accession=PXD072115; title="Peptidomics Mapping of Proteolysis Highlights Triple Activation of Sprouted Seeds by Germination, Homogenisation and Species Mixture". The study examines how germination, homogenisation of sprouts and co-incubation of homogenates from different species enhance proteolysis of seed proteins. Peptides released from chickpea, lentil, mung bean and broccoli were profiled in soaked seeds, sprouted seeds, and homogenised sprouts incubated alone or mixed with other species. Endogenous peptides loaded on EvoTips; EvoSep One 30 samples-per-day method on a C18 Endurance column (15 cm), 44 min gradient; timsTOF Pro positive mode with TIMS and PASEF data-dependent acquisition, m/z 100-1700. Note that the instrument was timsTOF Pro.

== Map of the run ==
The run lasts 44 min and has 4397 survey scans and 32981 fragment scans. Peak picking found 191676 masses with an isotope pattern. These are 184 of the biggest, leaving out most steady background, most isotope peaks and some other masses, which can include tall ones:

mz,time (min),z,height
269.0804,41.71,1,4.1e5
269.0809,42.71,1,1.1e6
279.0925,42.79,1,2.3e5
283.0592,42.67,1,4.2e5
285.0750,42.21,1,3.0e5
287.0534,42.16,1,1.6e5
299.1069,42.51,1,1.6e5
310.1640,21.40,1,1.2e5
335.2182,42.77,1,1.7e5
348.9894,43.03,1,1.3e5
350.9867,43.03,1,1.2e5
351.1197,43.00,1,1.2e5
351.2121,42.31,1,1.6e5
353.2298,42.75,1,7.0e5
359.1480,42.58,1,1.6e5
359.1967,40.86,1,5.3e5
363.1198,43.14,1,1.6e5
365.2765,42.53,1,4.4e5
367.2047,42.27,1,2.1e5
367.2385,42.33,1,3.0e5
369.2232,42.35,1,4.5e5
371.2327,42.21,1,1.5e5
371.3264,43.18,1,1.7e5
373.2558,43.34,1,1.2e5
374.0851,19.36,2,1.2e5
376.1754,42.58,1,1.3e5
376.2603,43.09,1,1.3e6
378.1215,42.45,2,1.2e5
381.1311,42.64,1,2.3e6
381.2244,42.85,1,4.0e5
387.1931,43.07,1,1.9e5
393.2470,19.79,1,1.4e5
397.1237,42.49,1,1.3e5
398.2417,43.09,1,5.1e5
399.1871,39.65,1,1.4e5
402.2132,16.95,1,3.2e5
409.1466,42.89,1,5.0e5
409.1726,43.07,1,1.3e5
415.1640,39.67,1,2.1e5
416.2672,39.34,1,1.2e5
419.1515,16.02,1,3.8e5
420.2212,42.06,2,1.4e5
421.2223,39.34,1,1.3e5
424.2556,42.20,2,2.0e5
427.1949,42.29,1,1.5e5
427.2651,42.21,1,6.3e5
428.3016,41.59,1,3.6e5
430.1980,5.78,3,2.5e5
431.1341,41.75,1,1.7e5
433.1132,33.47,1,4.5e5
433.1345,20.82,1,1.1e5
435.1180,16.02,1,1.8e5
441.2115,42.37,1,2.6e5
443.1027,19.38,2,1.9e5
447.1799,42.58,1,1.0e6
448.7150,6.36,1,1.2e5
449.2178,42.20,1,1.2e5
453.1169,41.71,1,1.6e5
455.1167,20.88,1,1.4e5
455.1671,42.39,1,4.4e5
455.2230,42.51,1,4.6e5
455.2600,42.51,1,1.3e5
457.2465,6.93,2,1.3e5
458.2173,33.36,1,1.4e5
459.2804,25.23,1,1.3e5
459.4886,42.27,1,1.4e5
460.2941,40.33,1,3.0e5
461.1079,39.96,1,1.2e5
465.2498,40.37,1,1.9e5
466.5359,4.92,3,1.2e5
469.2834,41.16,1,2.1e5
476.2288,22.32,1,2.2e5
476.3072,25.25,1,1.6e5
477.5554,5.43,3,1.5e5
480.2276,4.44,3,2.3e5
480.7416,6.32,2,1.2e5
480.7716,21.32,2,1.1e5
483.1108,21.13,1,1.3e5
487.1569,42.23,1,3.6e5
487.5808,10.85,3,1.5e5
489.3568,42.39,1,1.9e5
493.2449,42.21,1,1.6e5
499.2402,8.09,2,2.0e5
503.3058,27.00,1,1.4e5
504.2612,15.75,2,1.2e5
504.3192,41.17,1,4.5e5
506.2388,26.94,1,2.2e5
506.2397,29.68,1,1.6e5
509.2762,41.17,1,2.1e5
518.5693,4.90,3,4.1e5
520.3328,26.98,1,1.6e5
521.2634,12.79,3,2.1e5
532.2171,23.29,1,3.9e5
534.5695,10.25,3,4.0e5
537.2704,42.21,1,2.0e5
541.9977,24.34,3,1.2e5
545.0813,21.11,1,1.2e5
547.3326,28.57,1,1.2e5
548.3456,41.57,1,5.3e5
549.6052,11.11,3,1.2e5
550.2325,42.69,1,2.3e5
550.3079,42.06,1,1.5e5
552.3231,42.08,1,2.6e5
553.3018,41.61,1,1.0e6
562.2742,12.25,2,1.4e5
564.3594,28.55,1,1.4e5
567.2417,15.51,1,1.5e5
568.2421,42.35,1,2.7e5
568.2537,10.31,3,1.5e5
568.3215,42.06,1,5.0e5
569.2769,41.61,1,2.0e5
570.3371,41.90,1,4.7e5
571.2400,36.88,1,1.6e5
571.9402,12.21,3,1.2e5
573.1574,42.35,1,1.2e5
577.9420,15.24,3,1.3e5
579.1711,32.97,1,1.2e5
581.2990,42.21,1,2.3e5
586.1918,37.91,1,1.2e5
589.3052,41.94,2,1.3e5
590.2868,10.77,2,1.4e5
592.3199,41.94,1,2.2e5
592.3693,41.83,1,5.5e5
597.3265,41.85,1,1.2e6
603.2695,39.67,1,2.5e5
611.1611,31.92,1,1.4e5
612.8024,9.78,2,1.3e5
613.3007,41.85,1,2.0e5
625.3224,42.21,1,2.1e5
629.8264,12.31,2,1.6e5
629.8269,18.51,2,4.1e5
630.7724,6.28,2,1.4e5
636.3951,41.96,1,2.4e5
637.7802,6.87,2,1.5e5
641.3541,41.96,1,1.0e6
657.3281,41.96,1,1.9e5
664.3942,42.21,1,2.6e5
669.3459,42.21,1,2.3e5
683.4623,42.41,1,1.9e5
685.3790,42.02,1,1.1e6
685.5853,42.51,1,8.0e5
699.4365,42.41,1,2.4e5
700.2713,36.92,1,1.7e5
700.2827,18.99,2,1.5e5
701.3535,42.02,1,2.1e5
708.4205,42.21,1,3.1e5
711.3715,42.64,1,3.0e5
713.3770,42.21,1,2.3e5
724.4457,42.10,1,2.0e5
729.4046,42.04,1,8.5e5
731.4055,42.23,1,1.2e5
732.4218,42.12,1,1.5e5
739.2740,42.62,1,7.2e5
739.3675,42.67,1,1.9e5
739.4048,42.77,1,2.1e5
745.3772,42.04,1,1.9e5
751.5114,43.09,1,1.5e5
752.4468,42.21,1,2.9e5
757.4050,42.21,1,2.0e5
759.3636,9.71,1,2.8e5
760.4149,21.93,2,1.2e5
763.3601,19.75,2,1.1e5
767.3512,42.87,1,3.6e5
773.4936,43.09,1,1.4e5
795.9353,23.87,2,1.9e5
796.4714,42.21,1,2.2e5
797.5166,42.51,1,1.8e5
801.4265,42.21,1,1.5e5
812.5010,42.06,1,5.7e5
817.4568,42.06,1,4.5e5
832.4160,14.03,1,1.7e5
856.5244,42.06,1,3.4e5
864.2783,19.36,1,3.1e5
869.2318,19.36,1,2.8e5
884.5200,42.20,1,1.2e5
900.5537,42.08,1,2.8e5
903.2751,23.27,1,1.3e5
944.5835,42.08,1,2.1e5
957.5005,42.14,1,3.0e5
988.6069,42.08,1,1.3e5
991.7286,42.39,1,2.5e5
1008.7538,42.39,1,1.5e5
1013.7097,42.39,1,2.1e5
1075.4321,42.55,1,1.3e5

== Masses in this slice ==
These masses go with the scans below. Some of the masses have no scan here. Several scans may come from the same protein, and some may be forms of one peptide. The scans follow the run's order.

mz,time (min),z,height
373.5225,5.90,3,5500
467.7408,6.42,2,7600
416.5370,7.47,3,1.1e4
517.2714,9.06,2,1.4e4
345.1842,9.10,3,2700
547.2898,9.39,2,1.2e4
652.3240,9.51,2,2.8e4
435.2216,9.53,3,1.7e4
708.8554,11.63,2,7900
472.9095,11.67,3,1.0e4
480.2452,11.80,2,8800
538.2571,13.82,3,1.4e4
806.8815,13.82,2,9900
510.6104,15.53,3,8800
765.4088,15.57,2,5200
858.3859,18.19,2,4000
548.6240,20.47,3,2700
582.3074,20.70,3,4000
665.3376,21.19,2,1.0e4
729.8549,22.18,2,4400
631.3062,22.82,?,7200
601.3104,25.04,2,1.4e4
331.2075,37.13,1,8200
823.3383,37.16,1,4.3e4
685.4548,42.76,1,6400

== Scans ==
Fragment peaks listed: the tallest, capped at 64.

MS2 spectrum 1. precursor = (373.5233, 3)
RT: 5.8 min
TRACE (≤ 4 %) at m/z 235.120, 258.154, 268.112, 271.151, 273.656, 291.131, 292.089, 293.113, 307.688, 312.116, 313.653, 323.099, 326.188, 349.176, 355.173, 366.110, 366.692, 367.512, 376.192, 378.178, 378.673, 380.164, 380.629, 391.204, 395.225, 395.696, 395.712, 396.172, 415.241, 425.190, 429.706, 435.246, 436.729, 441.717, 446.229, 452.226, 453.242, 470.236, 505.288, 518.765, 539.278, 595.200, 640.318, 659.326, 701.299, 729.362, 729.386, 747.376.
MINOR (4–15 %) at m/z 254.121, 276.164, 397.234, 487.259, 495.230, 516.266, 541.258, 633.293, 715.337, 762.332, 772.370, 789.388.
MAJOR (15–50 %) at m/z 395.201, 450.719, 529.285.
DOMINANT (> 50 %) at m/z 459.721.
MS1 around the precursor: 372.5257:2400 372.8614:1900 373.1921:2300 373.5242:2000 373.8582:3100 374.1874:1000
Rank 1: SIEGGENRTR
Est. probability: 99%
Source protein: Uncharacterized protein LOC101498325 (LOC101498325, A0A3Q7XRS6)
Peak identities: 258.154 y2-H2O+, 271.151 int(NR), 273.656 y4++, 276.164 y2+, 366.692 y6++, 367.512 precursor-H2O+++, 395.201 y7++, 415.241 y3-NH3+, 450.719 y8-H2O++, 459.721 y8++, 516.266 y9++, 529.285 y4-NH3+, 715.337 y6-NH3+, 772.370 y7-NH3+, 789.388 y7+

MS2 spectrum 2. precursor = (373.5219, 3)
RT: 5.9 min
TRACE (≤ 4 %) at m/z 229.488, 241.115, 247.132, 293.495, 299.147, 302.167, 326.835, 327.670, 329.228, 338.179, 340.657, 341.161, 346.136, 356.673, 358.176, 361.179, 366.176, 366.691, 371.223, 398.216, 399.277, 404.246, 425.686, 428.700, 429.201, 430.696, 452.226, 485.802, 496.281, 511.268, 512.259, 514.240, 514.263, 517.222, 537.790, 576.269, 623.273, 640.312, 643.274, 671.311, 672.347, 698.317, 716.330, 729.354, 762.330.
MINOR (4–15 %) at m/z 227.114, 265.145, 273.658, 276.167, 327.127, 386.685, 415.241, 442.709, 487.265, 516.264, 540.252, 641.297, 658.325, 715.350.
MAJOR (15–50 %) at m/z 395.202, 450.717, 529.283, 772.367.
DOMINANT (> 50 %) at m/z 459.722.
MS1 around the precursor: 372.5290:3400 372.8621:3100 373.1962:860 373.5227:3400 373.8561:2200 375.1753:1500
The same precursor as scan 1 and at about the same time. Shared peaks include scan 1's y2+, y4++, y6++, y7++, y8++ and y9++.
Rank 1: SIEGGENRTR
Est. probability: 99%
Source protein: Uncharacterized protein LOC101498325 (LOC101498325, A0A3Q7XRS6)
Peak identities: 265.145 y4-NH3++, 273.658 y4++, 276.167 y2+, 302.167 a3+, 338.179 y5++, 358.176 y6-NH3++, 366.691 y6++, 386.685 y7-NH3++, 395.202 y7++, 415.241 y3-NH3+, 450.717 y8-H2O++, 459.722 y8++, 516.264 y9++, 529.283 y4-NH3+, 658.325 y5-NH3+, 715.350 y6-NH3+, 772.367 y7-NH3+

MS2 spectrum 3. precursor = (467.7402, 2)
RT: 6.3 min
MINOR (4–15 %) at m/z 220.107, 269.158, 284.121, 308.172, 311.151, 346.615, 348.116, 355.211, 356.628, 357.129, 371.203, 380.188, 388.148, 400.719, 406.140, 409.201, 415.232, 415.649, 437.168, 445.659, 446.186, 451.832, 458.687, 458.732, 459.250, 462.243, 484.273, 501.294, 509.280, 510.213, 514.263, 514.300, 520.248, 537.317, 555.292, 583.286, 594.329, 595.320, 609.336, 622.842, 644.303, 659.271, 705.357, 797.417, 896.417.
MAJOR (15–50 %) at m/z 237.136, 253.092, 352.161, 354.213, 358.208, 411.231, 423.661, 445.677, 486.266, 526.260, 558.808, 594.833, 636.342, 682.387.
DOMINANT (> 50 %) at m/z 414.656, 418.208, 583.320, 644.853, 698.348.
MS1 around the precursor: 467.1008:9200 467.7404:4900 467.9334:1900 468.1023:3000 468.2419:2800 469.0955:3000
Rank 1: VHDPAGKGGP
Est. probability: 99%
Source protein: Uncharacterized protein LOC101498325 (LOC101498325, A0A3Q7XRS6)
Peak identities: 237.136 b2+, 284.121 int(DPA), 352.161 b3+, 354.213 int(PAGK), 358.208 y4+, 409.201 y9-H2O++, 415.232 y5+, 418.208 y9++, 458.732 precursor-H2O++, 486.266 y6+, 520.248 b5+, 583.320 y7+, 698.348 y8+, 705.357 b7+

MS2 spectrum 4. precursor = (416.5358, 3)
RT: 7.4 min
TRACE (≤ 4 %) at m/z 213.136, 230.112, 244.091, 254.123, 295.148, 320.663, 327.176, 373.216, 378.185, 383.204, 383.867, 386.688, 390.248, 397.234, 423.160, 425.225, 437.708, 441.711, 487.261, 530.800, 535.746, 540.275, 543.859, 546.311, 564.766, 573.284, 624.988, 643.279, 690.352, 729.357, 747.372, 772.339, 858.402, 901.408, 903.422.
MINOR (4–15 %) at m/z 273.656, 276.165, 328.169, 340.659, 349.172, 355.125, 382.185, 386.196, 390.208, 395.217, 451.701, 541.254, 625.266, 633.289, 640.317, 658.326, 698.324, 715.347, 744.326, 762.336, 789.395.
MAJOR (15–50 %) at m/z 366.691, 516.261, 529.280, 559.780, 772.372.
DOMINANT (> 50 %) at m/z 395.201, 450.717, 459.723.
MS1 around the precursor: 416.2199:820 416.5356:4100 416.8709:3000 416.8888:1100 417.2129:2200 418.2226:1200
Relative to scan 1, this peptide measures about 129.04 Da heavier. Shared peaks include scan 1's y2+, y4++, y6++, y7+, y7++, y8++ and y9++.
Rank 1: ESIEGGENRTR
Est. probability: 99%
Source protein: Uncharacterized protein LOC101498325 (LOC101498325, A0A3Q7XRS6)
Peak identities: 244.091 int(EN), 273.656 y4++, 276.165 y2+, 366.691 y6++, 386.196 y7-H2O++, 386.688 y7-NH3++, 395.201 y7++, 450.717 y8-H2O++, 459.723 y8++, 516.261 y9++, 529.280 y4-NH3+, 546.311 y4+, 559.780 y10++, 658.326 y5-NH3+, 715.347 y6-NH3+, 772.372 y7-NH3+, 789.395 y7+, 901.408 y8-NH3+

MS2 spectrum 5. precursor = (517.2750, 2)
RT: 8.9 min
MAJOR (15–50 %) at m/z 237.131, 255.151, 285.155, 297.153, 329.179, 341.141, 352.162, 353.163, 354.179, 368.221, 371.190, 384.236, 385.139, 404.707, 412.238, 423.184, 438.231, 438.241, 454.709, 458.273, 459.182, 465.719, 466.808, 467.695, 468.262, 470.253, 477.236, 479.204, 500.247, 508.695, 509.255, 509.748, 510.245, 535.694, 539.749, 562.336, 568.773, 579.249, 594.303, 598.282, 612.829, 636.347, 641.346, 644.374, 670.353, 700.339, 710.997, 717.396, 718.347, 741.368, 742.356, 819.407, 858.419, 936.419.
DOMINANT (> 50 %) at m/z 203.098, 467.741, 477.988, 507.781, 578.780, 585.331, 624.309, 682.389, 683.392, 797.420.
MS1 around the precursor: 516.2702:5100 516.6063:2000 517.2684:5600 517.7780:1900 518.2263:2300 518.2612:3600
Compared with scan 3, the neutral mass is about 99.07 Da heavier. Shared peaks include scan 3's b2+ and b3+. Shifted by that mass, divided by the ion's charge: that scan's y6+ to 585.331 (y7+ here), y7+ to 682.389 (y8+ here), y8+ to 797.420 (y9+ here), y9++ to 467.741 (y10++ here).
Rank 1: VHDPAGKGGPV
Est. probability: 99%
Source protein: Uncharacterized protein LOC101498325 (LOC101498325, A0A3Q7XRS6)
Peak identities: 237.131 b2+, 329.179 y4+, 352.162 b3+, 467.741 y10++, 585.331 y7+, 682.389 y8+, 797.420 y9+, 819.407 b9+

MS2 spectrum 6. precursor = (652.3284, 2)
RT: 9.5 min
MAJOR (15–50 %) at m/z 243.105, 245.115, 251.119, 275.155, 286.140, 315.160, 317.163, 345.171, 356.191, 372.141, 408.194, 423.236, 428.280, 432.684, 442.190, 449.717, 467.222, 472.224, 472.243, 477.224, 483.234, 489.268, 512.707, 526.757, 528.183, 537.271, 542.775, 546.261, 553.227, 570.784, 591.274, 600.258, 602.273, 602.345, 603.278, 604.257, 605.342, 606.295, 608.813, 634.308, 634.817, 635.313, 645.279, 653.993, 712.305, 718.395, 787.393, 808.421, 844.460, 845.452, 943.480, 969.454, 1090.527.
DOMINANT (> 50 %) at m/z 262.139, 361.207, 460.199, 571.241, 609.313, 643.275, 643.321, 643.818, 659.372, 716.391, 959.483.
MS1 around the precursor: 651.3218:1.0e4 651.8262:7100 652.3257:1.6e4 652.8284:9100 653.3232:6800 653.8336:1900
Rank 1: SKEDQGGIQVDK
Est. probability: 99%
Source protein: Uncharacterized protein LOC101498325 (LOC101498325, A0A3Q7XRS6)
Peak identities: 243.105 int(QGG), 245.115 y2-NH3+, 262.139 y2+, 345.171 b3+, 356.191 int(QGGI), 361.207 y3+, 408.194 b8++, 442.190 b4-H2O+, 460.199 b4+, 472.224 b9++, 472.243 y4-NH3+, 489.268 y4+, 571.241 b5-NH3+, 602.345 y5+, 608.813 y11++, 609.313 y11++ iso1, 643.321 precursor-H2O++, 643.818 precursor-NH3++, 645.279 b6+, 659.372 y6+, 716.391 y7+, 844.460 y8+, 959.483 y9+

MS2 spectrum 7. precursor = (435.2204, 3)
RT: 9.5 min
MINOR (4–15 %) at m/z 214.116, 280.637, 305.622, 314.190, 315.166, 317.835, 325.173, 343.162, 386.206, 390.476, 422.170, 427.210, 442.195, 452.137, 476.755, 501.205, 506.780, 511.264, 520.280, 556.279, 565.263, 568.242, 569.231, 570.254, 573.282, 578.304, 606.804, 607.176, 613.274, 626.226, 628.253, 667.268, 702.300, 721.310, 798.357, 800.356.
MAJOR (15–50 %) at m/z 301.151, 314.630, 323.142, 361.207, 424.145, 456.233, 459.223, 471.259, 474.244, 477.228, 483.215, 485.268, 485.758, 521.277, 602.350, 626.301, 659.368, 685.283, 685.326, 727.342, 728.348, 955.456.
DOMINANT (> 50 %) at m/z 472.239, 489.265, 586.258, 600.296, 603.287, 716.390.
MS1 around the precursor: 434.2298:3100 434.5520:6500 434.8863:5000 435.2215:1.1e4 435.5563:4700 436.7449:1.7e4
Same neutral mass as scan 6, at another charge and at about the same time. Shared peaks include that scan's y3+, y4+, y5+, y6+ and y7+.
Rank 1: SKEDQGGIQVDK
Est. probability: 90%
Source protein: Uncharacterized protein LOC101498325 (LOC101498325, A0A3Q7XRS6)
Peak identities: 314.630 b6-NH3++, 323.142 b6++, 343.162 int(QVD), 361.207 y3+, 442.195 b4-H2O+, 471.259 y4-H2O+, 472.239 y4-NH3+, 489.265 y4+, 570.254 b5-H2O+, 600.296 y11-NH3++, 602.350 y5+, 628.253 b6-NH3+, 659.368 y6+, 685.283 b7-NH3+, 702.300 b7+, 716.390 y7+, 798.357 b8-NH3+

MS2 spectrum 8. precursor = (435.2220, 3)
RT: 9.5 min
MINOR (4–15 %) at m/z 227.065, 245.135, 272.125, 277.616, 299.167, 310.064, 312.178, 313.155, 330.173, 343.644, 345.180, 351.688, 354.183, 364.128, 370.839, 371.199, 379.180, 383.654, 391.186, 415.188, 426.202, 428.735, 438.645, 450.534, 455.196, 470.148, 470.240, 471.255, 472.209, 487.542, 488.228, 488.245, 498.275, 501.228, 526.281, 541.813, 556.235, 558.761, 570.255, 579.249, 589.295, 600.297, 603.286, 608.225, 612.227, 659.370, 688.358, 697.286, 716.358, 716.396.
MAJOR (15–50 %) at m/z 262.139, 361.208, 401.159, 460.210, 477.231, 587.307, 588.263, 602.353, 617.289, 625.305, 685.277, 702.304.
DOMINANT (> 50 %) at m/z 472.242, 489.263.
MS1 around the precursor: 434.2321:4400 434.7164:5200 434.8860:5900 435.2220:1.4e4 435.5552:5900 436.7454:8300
Same neutral mass as scan 6, in a different charge state and at about the same time. The peaks in common include that scan's b3+, b4+, y2+, y3+, y4+, y5+, y6+ and y7+.
Rank 1: SKEDQGGIQVDK
Est. probability: 99%
Source protein: Uncharacterized protein LOC101498325 (LOC101498325, A0A3Q7XRS6)
Peak identities: 245.135 y4++, 262.139 y2+, 345.180 b3+, 361.208 y3+, 460.210 b4+, 471.255 y4-H2O+, 472.242 y4-NH3+, 489.263 y4+, 501.228 int(KEDQ), 570.255 b5-H2O+, 588.263 b5+, 600.297 y11-NH3++, 602.353 y5+, 659.370 y6+, 685.277 b7-NH3+, 702.304 b7+, 716.396 y7+

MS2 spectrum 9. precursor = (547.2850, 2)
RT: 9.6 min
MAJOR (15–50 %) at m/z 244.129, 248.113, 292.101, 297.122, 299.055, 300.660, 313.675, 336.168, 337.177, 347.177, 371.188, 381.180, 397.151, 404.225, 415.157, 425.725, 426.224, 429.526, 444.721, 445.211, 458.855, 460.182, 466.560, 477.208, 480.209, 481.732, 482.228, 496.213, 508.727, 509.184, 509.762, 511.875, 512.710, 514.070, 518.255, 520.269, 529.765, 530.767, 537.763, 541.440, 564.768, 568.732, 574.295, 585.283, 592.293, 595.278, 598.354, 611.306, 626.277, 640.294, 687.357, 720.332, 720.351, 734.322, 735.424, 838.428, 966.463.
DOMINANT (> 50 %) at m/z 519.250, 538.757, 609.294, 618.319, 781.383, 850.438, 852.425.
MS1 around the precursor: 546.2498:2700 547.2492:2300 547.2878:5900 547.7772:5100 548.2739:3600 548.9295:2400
Rank 1: LQEKVHDPAG
Est. probability: 99%
Source protein: Uncharacterized protein LOC101498325 (LOC101498325, A0A3Q7XRS6)
Peak identities: 244.129 y3+, 371.188 b3+, 425.725 b7++, 426.224 b7++ iso1, 481.732 y9-H2O++, 482.228 y9-NH3++, 496.213 y5+, 509.762 b9++, 595.278 y6+, 598.354 b5+, 735.424 b6+, 850.438 b7+, 852.425 y8+

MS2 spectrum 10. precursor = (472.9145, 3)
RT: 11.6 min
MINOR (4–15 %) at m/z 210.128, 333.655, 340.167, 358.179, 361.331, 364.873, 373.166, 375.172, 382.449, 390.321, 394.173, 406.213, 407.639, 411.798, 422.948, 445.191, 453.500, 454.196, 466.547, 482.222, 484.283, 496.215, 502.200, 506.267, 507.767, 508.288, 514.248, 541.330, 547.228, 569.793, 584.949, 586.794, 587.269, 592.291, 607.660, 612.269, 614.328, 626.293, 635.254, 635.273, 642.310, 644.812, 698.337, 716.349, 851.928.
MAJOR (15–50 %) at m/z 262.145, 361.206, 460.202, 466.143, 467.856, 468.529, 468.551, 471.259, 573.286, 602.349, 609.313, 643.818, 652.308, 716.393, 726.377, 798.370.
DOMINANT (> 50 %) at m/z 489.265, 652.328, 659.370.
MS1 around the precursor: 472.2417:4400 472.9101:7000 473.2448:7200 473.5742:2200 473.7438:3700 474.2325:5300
Relative to scan 8, the neutral mass is about 113.08 Da heavier. The peaks in common include that scan's y3+, y4+, y5+, y6+ and y7+. Shifted by that mass: scan 8's b4+ to 573.286 (b5+ here).
Rank 1: LSKEDQGGIQVDK
Est. probability: 99%
Source protein: Uncharacterized protein LOC101498325 (LOC101498325, A0A3Q7XRS6)
Peak identities: 361.206 y3+, 460.202 int(SKED), 471.259 y4-H2O+, 489.265 y4+, 569.793 b11-NH3++, 573.286 b5+, 602.349 y5+, 643.818 y12-NH3++, 652.328 y12++, 659.370 y6+, 716.393 y7+

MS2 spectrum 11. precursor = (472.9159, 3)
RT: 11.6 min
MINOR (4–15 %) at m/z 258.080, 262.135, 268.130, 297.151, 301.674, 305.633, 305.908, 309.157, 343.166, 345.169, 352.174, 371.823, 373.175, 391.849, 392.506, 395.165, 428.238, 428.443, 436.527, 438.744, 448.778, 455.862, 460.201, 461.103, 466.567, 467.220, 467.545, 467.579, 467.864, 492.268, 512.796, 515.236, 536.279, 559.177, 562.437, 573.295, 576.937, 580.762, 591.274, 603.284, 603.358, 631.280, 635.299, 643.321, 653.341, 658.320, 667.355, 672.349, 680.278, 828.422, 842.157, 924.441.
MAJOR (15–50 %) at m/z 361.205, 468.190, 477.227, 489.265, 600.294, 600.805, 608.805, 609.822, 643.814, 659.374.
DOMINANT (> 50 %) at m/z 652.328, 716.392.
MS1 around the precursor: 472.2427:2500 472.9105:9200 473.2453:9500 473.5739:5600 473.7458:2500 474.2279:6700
The same precursor as scan 10 and at about the same time. Shared peaks include that scan's b5+, y3+, y4+, y6+, y7+ and y12++.
Rank 1: LSKEDQGGIQVDK
Est. probability: 99%
Source protein: Uncharacterized protein LOC101498325 (LOC101498325, A0A3Q7XRS6)
Peak identities: 262.135 y2+, 301.674 y5++, 361.205 y3+, 460.201 int(SKED), 489.265 y4+, 573.295 b5+, 600.294 y11-NH3++, 608.805 y11++, 643.321 y12-H2O++, 643.814 y12-NH3++, 652.328 y12++, 659.374 y6+, 716.392 y7+

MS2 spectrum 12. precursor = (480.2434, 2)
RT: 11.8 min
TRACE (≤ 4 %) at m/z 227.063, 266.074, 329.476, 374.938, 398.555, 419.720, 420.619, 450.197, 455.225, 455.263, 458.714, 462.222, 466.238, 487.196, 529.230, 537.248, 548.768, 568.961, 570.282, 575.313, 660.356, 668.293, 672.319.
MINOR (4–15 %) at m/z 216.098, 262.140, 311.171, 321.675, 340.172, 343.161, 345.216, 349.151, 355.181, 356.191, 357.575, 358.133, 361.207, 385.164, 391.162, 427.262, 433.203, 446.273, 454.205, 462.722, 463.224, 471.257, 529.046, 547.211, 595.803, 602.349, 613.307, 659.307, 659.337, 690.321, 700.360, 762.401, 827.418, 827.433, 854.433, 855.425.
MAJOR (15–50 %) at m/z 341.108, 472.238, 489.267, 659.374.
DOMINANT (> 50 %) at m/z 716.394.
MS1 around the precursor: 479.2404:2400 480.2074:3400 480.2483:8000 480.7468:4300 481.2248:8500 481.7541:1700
Compared with scan 7, this peptide measures about 344.17 Da lighter. Recurring here: scan 7's y3+, y4+, y5+, y6+ and y7+. Moved by the same mass: that scan's b7+ to 358.133 (b4+ here).
Rank 1: DQGGIQVDK
Est. probability: 99%
Source protein: Uncharacterized protein LOC101498325 (LOC101498325, A0A3Q7XRS6)
Peak identities: 216.098 a2+, 227.063 b2-NH3+, 262.140 y2+, 321.675 y6-NH3++, 341.108 b4-NH3+, 343.161 int(QVD), 356.191 int(QGGI), 358.133 b4+, 361.207 y3+, 471.257 y4-H2O+, 472.238 y4-NH3+, 489.267 y4+, 602.349 y5+, 659.374 y6+, 716.394 y7+, 827.433 y8-NH3+

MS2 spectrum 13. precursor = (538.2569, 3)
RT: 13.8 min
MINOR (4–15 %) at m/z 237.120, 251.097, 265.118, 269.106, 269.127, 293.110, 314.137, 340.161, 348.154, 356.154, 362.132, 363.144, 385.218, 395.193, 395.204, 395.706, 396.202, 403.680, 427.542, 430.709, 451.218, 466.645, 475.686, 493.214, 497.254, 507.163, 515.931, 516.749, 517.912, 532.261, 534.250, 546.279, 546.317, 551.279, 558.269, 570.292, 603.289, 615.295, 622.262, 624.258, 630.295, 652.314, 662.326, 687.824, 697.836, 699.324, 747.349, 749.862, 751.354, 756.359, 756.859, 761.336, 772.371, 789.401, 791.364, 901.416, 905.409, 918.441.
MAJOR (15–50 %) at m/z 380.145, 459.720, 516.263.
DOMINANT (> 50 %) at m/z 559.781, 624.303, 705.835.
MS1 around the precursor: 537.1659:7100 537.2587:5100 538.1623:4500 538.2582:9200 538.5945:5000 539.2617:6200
Compared with scan 4, this peptide measures about 365.16 Da heavier. Shared peaks include scan 4's y4+, y7+, y7++, y8++, y9++ and y10++.
Rank 1: TTYESIEGGENRTR
Est. probability: 99%
Source protein: Uncharacterized protein LOC101498325 (LOC101498325, A0A3Q7XRS6)
Peak identities: 265.118 int(TY), 348.154 b3-H2O+, 380.145 int(YES), 395.204 y7++, 451.218 y8-NH3++, 459.720 y8++, 516.263 y9++, 532.261 precursor-H2O+++, 546.317 y4+, 559.781 y10++, 615.295 y11-H2O++, 624.303 y11++, 705.835 y12++, 747.349 y13-H2O++, 756.359 y13++, 756.859 y13++ iso1, 772.371 y7-NH3+, 789.401 y7+, 901.416 y8-NH3+, 918.441 y8+

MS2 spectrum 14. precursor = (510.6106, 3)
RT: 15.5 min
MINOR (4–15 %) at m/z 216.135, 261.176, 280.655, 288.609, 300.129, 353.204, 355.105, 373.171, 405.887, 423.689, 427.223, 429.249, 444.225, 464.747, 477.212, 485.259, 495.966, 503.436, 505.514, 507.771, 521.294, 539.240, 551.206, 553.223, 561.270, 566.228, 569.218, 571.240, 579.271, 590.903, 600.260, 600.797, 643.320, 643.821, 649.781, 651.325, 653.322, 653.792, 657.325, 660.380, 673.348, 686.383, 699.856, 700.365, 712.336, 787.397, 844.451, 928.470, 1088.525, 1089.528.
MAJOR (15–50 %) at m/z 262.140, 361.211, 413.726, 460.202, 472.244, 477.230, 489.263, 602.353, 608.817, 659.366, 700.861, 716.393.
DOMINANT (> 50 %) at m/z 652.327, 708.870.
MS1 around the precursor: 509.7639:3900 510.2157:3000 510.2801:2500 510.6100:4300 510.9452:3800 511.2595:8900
Relative to scan 11, this peptide measures about 113.08 Da heavier. Recurring here: scan 11's y2+, y3+, y4+, y6+, y7+, y11++ and y12++. Moved by the same mass: scan 11's b5+ to 686.383 (b6+ here).
Rank 1: LLSKEDQGGIQVDK
Est. probability: 99%
Source protein: Uncharacterized protein LOC101498325 (LOC101498325, A0A3Q7XRS6)
Peak identities: 216.135 int(SK), 262.140 y2+, 361.211 y3+, 373.171 int(KED), 413.726 y8-H2O++, 427.223 b8-H2O++, 460.202 int(SKED), 464.747 b9++, 472.244 y4-NH3+, 489.263 y4+, 602.353 y5+, 608.817 y11++, 643.320 y12-H2O++, 643.821 y12-NH3++, 652.327 y12++, 659.366 y6+, 686.383 b6+, 699.856 y13-H2O++, 700.365 y13-NH3++, 700.861 y13-NH3++ iso1, 708.870 y13++, 716.393 y7+, 844.451 y8+, 928.470 b9+, 1088.525 y10+, 1089.528 y10+ iso1

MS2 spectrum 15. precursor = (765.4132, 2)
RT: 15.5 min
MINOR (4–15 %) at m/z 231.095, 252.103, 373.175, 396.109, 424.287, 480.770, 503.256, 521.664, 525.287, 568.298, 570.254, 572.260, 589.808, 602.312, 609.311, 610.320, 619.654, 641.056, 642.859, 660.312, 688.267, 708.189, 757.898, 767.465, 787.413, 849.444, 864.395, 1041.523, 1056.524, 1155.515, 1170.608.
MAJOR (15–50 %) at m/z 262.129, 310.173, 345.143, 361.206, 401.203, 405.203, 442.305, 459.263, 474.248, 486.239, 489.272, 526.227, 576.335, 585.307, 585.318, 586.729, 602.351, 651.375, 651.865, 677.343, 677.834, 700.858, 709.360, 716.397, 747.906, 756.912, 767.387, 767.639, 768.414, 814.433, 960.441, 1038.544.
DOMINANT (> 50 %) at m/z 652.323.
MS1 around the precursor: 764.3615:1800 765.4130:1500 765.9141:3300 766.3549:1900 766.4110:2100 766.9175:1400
Rank 1: LLSKEDQGGIQVDK
Est. probability: 30%
Source protein: Uncharacterized protein LOC101498325 (LOC101498325, A0A3Q7XRS6), if the peptide is right
Peak identities: 361.206 y3+, 373.175 int(KED), 424.287 b4-H2O+, 442.305 b4+, 489.272 y4+, 585.307 b11++, 585.318 y5-NH3+, 602.351 y5+, 652.323 y12++, 716.397 y7+, 756.912 precursor-NH3++, 814.433 b7+

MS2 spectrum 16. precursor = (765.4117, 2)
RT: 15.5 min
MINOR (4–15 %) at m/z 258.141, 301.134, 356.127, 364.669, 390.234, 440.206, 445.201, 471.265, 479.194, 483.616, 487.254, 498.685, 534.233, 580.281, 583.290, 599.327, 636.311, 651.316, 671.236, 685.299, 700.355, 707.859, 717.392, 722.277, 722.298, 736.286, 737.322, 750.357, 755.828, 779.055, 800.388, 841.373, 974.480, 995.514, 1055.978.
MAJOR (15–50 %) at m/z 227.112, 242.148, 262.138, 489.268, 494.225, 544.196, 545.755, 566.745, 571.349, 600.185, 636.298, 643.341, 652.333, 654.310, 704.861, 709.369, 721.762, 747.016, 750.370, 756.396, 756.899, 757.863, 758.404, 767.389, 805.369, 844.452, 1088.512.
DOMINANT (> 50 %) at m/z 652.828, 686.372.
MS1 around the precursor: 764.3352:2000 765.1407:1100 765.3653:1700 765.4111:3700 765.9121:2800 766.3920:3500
The same neutral mass as scan 14, at another charge and at about the same time. Shared peaks include scan 14's b6+, y2+, y4+, y8+, y10+ and y12++.
Rank 1: LLSKEDQGGIQVDK
Est. probability: 70%
Source protein: Uncharacterized protein LOC101498325 (LOC101498325, A0A3Q7XRS6), if the peptide is right
Peak identities: 262.138 y2+, 471.265 y4-H2O+, 489.268 y4+, 571.349 b5+, 652.333 y12++, 686.372 b6+, 700.355 y13-NH3++, 756.396 precursor-H2O++, 756.899 precursor-NH3++, 844.452 y8+, 1088.512 y10+

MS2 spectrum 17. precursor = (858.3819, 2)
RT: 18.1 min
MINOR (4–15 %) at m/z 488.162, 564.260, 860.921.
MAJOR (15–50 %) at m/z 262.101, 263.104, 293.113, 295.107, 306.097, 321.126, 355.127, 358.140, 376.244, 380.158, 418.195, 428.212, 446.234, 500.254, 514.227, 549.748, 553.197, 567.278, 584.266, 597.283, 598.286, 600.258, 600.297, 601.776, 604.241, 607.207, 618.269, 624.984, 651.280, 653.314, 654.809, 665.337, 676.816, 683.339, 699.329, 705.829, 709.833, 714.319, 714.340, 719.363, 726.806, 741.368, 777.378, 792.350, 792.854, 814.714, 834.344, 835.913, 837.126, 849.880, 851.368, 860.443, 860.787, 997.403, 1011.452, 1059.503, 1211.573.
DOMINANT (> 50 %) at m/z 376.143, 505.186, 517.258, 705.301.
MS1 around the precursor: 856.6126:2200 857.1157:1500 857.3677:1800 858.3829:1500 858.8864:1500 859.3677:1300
Rank 1: ESKTATTYESIEGGEN
Est. probability: 99%
Source protein: Uncharacterized protein LOC101498325 (LOC101498325, A0A3Q7XRS6)
Peak identities: 262.101 y2+, 293.113 int(YE), 376.143 y4+, 428.212 b4-H2O+, 488.162 y5-NH3+, 505.186 y5+, 517.258 b5+, 549.748 b10++, 597.283 b11-H2O++, 600.258 y6-H2O+, 600.297 b6-H2O+, 618.269 y6+, 699.329 b13++, 705.301 y7+, 792.350 b15++, 792.854 b15++ iso1, 834.344 y8+, 997.403 y9+, 1011.452 b9+, 1211.573 b11+

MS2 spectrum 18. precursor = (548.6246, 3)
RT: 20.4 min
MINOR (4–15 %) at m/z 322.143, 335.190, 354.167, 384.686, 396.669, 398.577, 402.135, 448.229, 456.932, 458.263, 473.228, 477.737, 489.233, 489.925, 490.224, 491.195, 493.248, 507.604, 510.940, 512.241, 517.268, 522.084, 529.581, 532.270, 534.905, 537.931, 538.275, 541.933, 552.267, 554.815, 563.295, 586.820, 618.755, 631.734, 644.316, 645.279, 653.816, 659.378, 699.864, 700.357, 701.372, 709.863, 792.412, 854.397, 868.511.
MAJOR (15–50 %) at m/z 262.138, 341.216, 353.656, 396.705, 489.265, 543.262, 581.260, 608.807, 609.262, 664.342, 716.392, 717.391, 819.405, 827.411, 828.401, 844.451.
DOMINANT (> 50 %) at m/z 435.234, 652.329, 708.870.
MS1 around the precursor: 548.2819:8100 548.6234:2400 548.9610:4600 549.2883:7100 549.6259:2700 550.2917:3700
Against scan 14, the neutral mass is about 114.04 Da heavier. Recurring here: scan 14's y2+, y4+, y6+, y7+, y8+, y11++, y12++ and y13++.
Rank 1: NLLSKEDQGGIQVDK
Est. probability: 99%
Source protein: Uncharacterized protein LOC101498325 (LOC101498325, A0A3Q7XRS6)
Peak identities: 262.138 y2+, 341.216 b3+, 489.265 y4+, 493.248 b9++, 608.807 y11++, 652.329 y12++, 659.378 y6+, 699.864 y13-H2O++, 700.357 y13-NH3++, 708.870 y13++, 716.392 y7+, 827.411 y8-NH3+, 844.451 y8+

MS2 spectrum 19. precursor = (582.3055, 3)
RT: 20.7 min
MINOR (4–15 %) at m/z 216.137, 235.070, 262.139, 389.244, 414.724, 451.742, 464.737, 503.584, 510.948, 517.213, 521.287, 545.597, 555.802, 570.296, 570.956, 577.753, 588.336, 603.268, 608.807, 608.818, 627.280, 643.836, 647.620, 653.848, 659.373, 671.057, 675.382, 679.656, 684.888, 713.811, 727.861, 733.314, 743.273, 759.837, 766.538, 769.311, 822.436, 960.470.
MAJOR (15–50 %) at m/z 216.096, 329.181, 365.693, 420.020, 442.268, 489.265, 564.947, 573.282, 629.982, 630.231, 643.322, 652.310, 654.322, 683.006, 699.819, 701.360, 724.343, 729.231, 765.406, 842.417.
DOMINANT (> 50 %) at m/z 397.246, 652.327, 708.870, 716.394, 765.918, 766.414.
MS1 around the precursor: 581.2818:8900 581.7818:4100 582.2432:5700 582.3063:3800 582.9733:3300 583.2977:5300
Compared with scan 18, the neutral mass is about 101.04 Da heavier. The peaks in common include that scan's y2+, y4+, y6+, y7+, y11++, y12++ and y13++. Moved by the same mass: that scan's b3+ to 442.268 (b4+ here).
Rank 1: TNLLSKEDQGGIQVDK
Est. probability: 98%
Source protein: Uncharacterized protein LOC101498325 (LOC101498325, A0A3Q7XRS6)
Peak identities: 216.096 b2+, 262.139 y2+, 329.181 b3+, 442.268 b4+, 489.265 y4+, 608.807 y11++, 643.322 y12-H2O++, 652.327 y12++, 659.373 y6+, 708.870 y13++, 716.394 y7+, 765.406 y14++, 822.436 y15++

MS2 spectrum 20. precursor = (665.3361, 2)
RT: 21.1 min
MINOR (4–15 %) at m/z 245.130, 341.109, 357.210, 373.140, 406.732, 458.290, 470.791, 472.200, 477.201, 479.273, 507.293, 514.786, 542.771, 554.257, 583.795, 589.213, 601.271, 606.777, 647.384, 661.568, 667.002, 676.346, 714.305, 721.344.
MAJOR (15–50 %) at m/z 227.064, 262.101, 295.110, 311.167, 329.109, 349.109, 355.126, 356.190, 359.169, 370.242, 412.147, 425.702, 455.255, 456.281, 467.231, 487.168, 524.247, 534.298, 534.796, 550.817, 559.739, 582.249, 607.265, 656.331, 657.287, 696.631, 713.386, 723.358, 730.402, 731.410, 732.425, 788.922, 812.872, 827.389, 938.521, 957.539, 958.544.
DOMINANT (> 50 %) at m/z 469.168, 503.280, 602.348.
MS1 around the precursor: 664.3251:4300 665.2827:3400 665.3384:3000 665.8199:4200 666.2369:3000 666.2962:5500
Rank 1: EDQGGIQVDKLQ
Est. probability: 90%
Source protein: Uncharacterized protein LOC101498325 (LOC101498325, A0A3Q7XRS6)
Peak identities: 227.064 b2-H2O+, 355.126 b3-H2O+, 356.190 int(QGGI), 357.210 int(DKL), 370.242 y3-H2O+, 373.140 b3+, 412.147 b4-H2O+, 456.281 int(VDKL), 469.168 b5-H2O+, 479.273 y9++, 503.280 y4+, 534.298 y10-H2O++, 534.796 y10-NH3++, 582.249 b6-H2O+, 583.795 b11-NH3++, 602.348 y5+, 656.331 precursor-H2O++, 713.386 y6-NH3+, 730.402 y6+, 827.389 b8+, 957.539 y9+

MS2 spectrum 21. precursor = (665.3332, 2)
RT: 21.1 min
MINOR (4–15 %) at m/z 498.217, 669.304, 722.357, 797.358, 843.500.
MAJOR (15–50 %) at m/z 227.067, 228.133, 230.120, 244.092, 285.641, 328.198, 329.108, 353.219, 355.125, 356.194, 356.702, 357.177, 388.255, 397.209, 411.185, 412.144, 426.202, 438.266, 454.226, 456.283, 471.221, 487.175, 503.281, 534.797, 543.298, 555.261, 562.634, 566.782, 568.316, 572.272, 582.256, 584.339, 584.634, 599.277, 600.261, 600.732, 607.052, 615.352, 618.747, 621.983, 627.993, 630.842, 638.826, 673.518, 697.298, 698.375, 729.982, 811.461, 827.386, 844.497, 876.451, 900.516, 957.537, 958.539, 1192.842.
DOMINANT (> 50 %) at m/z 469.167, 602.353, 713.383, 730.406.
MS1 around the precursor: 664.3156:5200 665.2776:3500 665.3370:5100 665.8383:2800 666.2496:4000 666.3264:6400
The same precursor as scan 20 and at about the same time. The peaks in common include scan 20's b8+, y4+, y5+, y6+ and y9+.
Rank 1: EDQGGIQVDKLQ
Est. probability: 99%
Source protein: Uncharacterized protein LOC101498325 (LOC101498325, A0A3Q7XRS6)
Peak identities: 227.067 b2-H2O+, 228.133 int(QV), 244.092 int(DQ), 355.125 b3-H2O+, 356.194 int(QGGI), 356.702 y6-H2O++, 388.255 y3+, 412.144 b4-H2O+, 456.283 int(VDKL), 469.167 b5-H2O+, 487.175 b5+, 503.281 y4+, 534.797 y10-NH3++, 543.298 y10++, 582.256 b6-H2O+, 584.339 y5-H2O+, 600.261 b6+, 602.353 y5+, 713.383 y6-NH3+, 730.406 y6+, 827.386 b8+, 843.500 y7+, 900.516 y8+, 957.537 y9+

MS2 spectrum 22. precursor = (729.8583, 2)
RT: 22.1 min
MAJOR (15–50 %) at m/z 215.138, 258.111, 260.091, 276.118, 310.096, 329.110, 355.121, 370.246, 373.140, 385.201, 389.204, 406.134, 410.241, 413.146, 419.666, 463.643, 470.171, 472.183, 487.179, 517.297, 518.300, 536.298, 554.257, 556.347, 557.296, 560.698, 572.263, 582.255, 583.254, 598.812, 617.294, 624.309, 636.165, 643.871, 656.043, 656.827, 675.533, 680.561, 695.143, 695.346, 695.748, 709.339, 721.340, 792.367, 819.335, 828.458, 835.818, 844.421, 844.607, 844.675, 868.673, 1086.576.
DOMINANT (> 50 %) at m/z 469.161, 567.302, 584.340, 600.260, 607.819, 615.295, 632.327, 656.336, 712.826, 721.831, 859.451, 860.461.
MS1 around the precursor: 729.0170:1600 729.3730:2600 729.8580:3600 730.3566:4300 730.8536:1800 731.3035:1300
Compared with scan 20, this peptide measures about 129.04 Da heavier. Shared peaks include scan 20's b3+. Moved by the same mass: scan 20's y4+ to 632.327 (y5+ here), y6+ to 859.451 (y7+ here), y9+ to 1086.576 (y10+ here).
Rank 1: EDQGGIQVDKLQE
Est. probability: 99%
Source protein: Uncharacterized protein LOC101498325 (LOC101498325, A0A3Q7XRS6)
Peak identities: 258.111 y2-H2O+, 276.118 y2+, 355.121 b3-H2O+, 370.246 int(KLQ), 373.140 b3+, 389.204 y3+, 469.161 b5-H2O+, 487.179 b5+, 517.297 y4+, 572.263 a6+, 582.255 b6-H2O+, 598.812 y11-H2O++, 600.260 b6+, 607.819 y11++, 615.295 y5-NH3+, 632.327 y5+, 656.336 b12++, 656.827 y12-NH3++, 721.340 precursor-NH3++, 859.451 y7+, 860.461 y7+ iso1, 1086.576 y10+

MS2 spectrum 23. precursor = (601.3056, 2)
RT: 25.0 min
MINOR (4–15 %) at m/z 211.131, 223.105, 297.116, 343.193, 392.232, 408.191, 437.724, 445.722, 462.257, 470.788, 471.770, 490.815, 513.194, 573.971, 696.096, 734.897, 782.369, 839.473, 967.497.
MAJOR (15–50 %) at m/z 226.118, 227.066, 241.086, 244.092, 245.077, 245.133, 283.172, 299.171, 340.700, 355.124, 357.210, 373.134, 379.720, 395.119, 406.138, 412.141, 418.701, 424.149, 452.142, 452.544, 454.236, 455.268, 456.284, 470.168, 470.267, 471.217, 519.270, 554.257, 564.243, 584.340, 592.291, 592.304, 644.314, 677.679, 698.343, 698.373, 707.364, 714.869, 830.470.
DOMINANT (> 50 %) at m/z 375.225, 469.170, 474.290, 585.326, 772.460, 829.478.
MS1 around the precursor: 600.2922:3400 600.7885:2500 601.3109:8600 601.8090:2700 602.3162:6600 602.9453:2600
Relative to scan 21, this peptide measures about 128.06 Da lighter. Moved by the same mass: that scan's y4+ to 375.225 (y3+ here), y5+ to 474.290 (y4+ here), y8+ to 772.460 (y7+ here), y9+ to 829.478 (y8+ here).
Rank 1: EDQGGIQVDKL
Est. probability: 99%
Source protein: Uncharacterized protein LOC101498325 (LOC101498325, A0A3Q7XRS6)
Peak identities: 227.066 b2-H2O+, 244.092 int(DQ), 245.077 b2+, 299.171 int(GIQ), 355.124 b3-H2O+, 357.210 y3-H2O+, 373.134 b3+, 375.225 y3+, 412.141 b4-H2O+, 456.284 y4-H2O+, 469.170 b5-H2O+, 470.267 y9-H2O++, 474.290 y4+, 584.340 y5-H2O+, 585.326 y5-NH3+, 592.304 precursor-H2O++, 772.460 y7+, 829.478 y8+

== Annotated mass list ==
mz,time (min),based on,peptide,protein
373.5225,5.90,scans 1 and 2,SIEGGENRTR,Uncharacterized protein LOC101498325 (A0A3Q7XRS6)
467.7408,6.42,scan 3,VHDPAGKGGP,Uncharacterized protein LOC101498325 (A0A3Q7XRS6)
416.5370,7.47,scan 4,ESIEGGENRTR,Uncharacterized protein LOC101498325 (A0A3Q7XRS6)
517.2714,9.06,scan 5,VHDPAGKGGPV,Uncharacterized protein LOC101498325 (A0A3Q7XRS6)
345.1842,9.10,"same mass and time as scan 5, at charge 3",VHDPAGKGGPV,Uncharacterized protein LOC101498325 (A0A3Q7XRS6)
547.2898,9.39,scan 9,LQEKVHDPAG,Uncharacterized protein LOC101498325 (A0A3Q7XRS6)
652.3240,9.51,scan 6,SKEDQGGIQVDK,Uncharacterized protein LOC101498325 (A0A3Q7XRS6)
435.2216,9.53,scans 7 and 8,SKEDQGGIQVDK,Uncharacterized protein LOC101498325 (A0A3Q7XRS6)
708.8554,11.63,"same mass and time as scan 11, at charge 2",LSKEDQGGIQVDK,Uncharacterized protein LOC101498325 (A0A3Q7XRS6)
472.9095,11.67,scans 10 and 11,LSKEDQGGIQVDK,Uncharacterized protein LOC101498325 (A0A3Q7XRS6)
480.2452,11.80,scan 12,DQGGIQVDK,Uncharacterized protein LOC101498325 (A0A3Q7XRS6)
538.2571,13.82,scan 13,TTYESIEGGENRTR,Uncharacterized protein LOC101498325 (A0A3Q7XRS6)
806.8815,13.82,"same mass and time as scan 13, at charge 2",TTYESIEGGENRTR,Uncharacterized protein LOC101498325 (A0A3Q7XRS6)
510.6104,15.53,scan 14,LLSKEDQGGIQVDK,Uncharacterized protein LOC101498325 (A0A3Q7XRS6)
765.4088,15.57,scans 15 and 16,LLSKEDQGGIQVDK (uncertain),"Uncharacterized protein LOC101498325 (A0A3Q7XRS6), if the peptide is right"
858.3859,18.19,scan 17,ESKTATTYESIEGGEN,Uncharacterized protein LOC101498325 (A0A3Q7XRS6)
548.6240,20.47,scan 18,NLLSKEDQGGIQVDK,Uncharacterized protein LOC101498325 (A0A3Q7XRS6)
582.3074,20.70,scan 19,TNLLSKEDQGGIQVDK,Uncharacterized protein LOC101498325 (A0A3Q7XRS6)
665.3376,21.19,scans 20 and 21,EDQGGIQVDKLQ,Uncharacterized protein LOC101498325 (A0A3Q7XRS6)
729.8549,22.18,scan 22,EDQGGIQVDKLQE,Uncharacterized protein LOC101498325 (A0A3Q7XRS6)
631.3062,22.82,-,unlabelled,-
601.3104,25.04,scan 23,EDQGGIQVDKL,Uncharacterized protein LOC101498325 (A0A3Q7XRS6)
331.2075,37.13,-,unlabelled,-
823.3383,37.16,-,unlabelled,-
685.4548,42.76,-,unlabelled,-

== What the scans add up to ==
- Scans 1, 2, 3, 4, 5, 6, 7, 8, 9, 10, 11, 12, 13, 14, 17, 18, 19, 20, 21, 22 and 23: 16 peptides of Uncharacterized protein LOC101498325 (LOC101498325, A0A3Q7XRS6). These scans cover residues 11-60 of its 78 residues. Scans 15 and 16 may belong here too.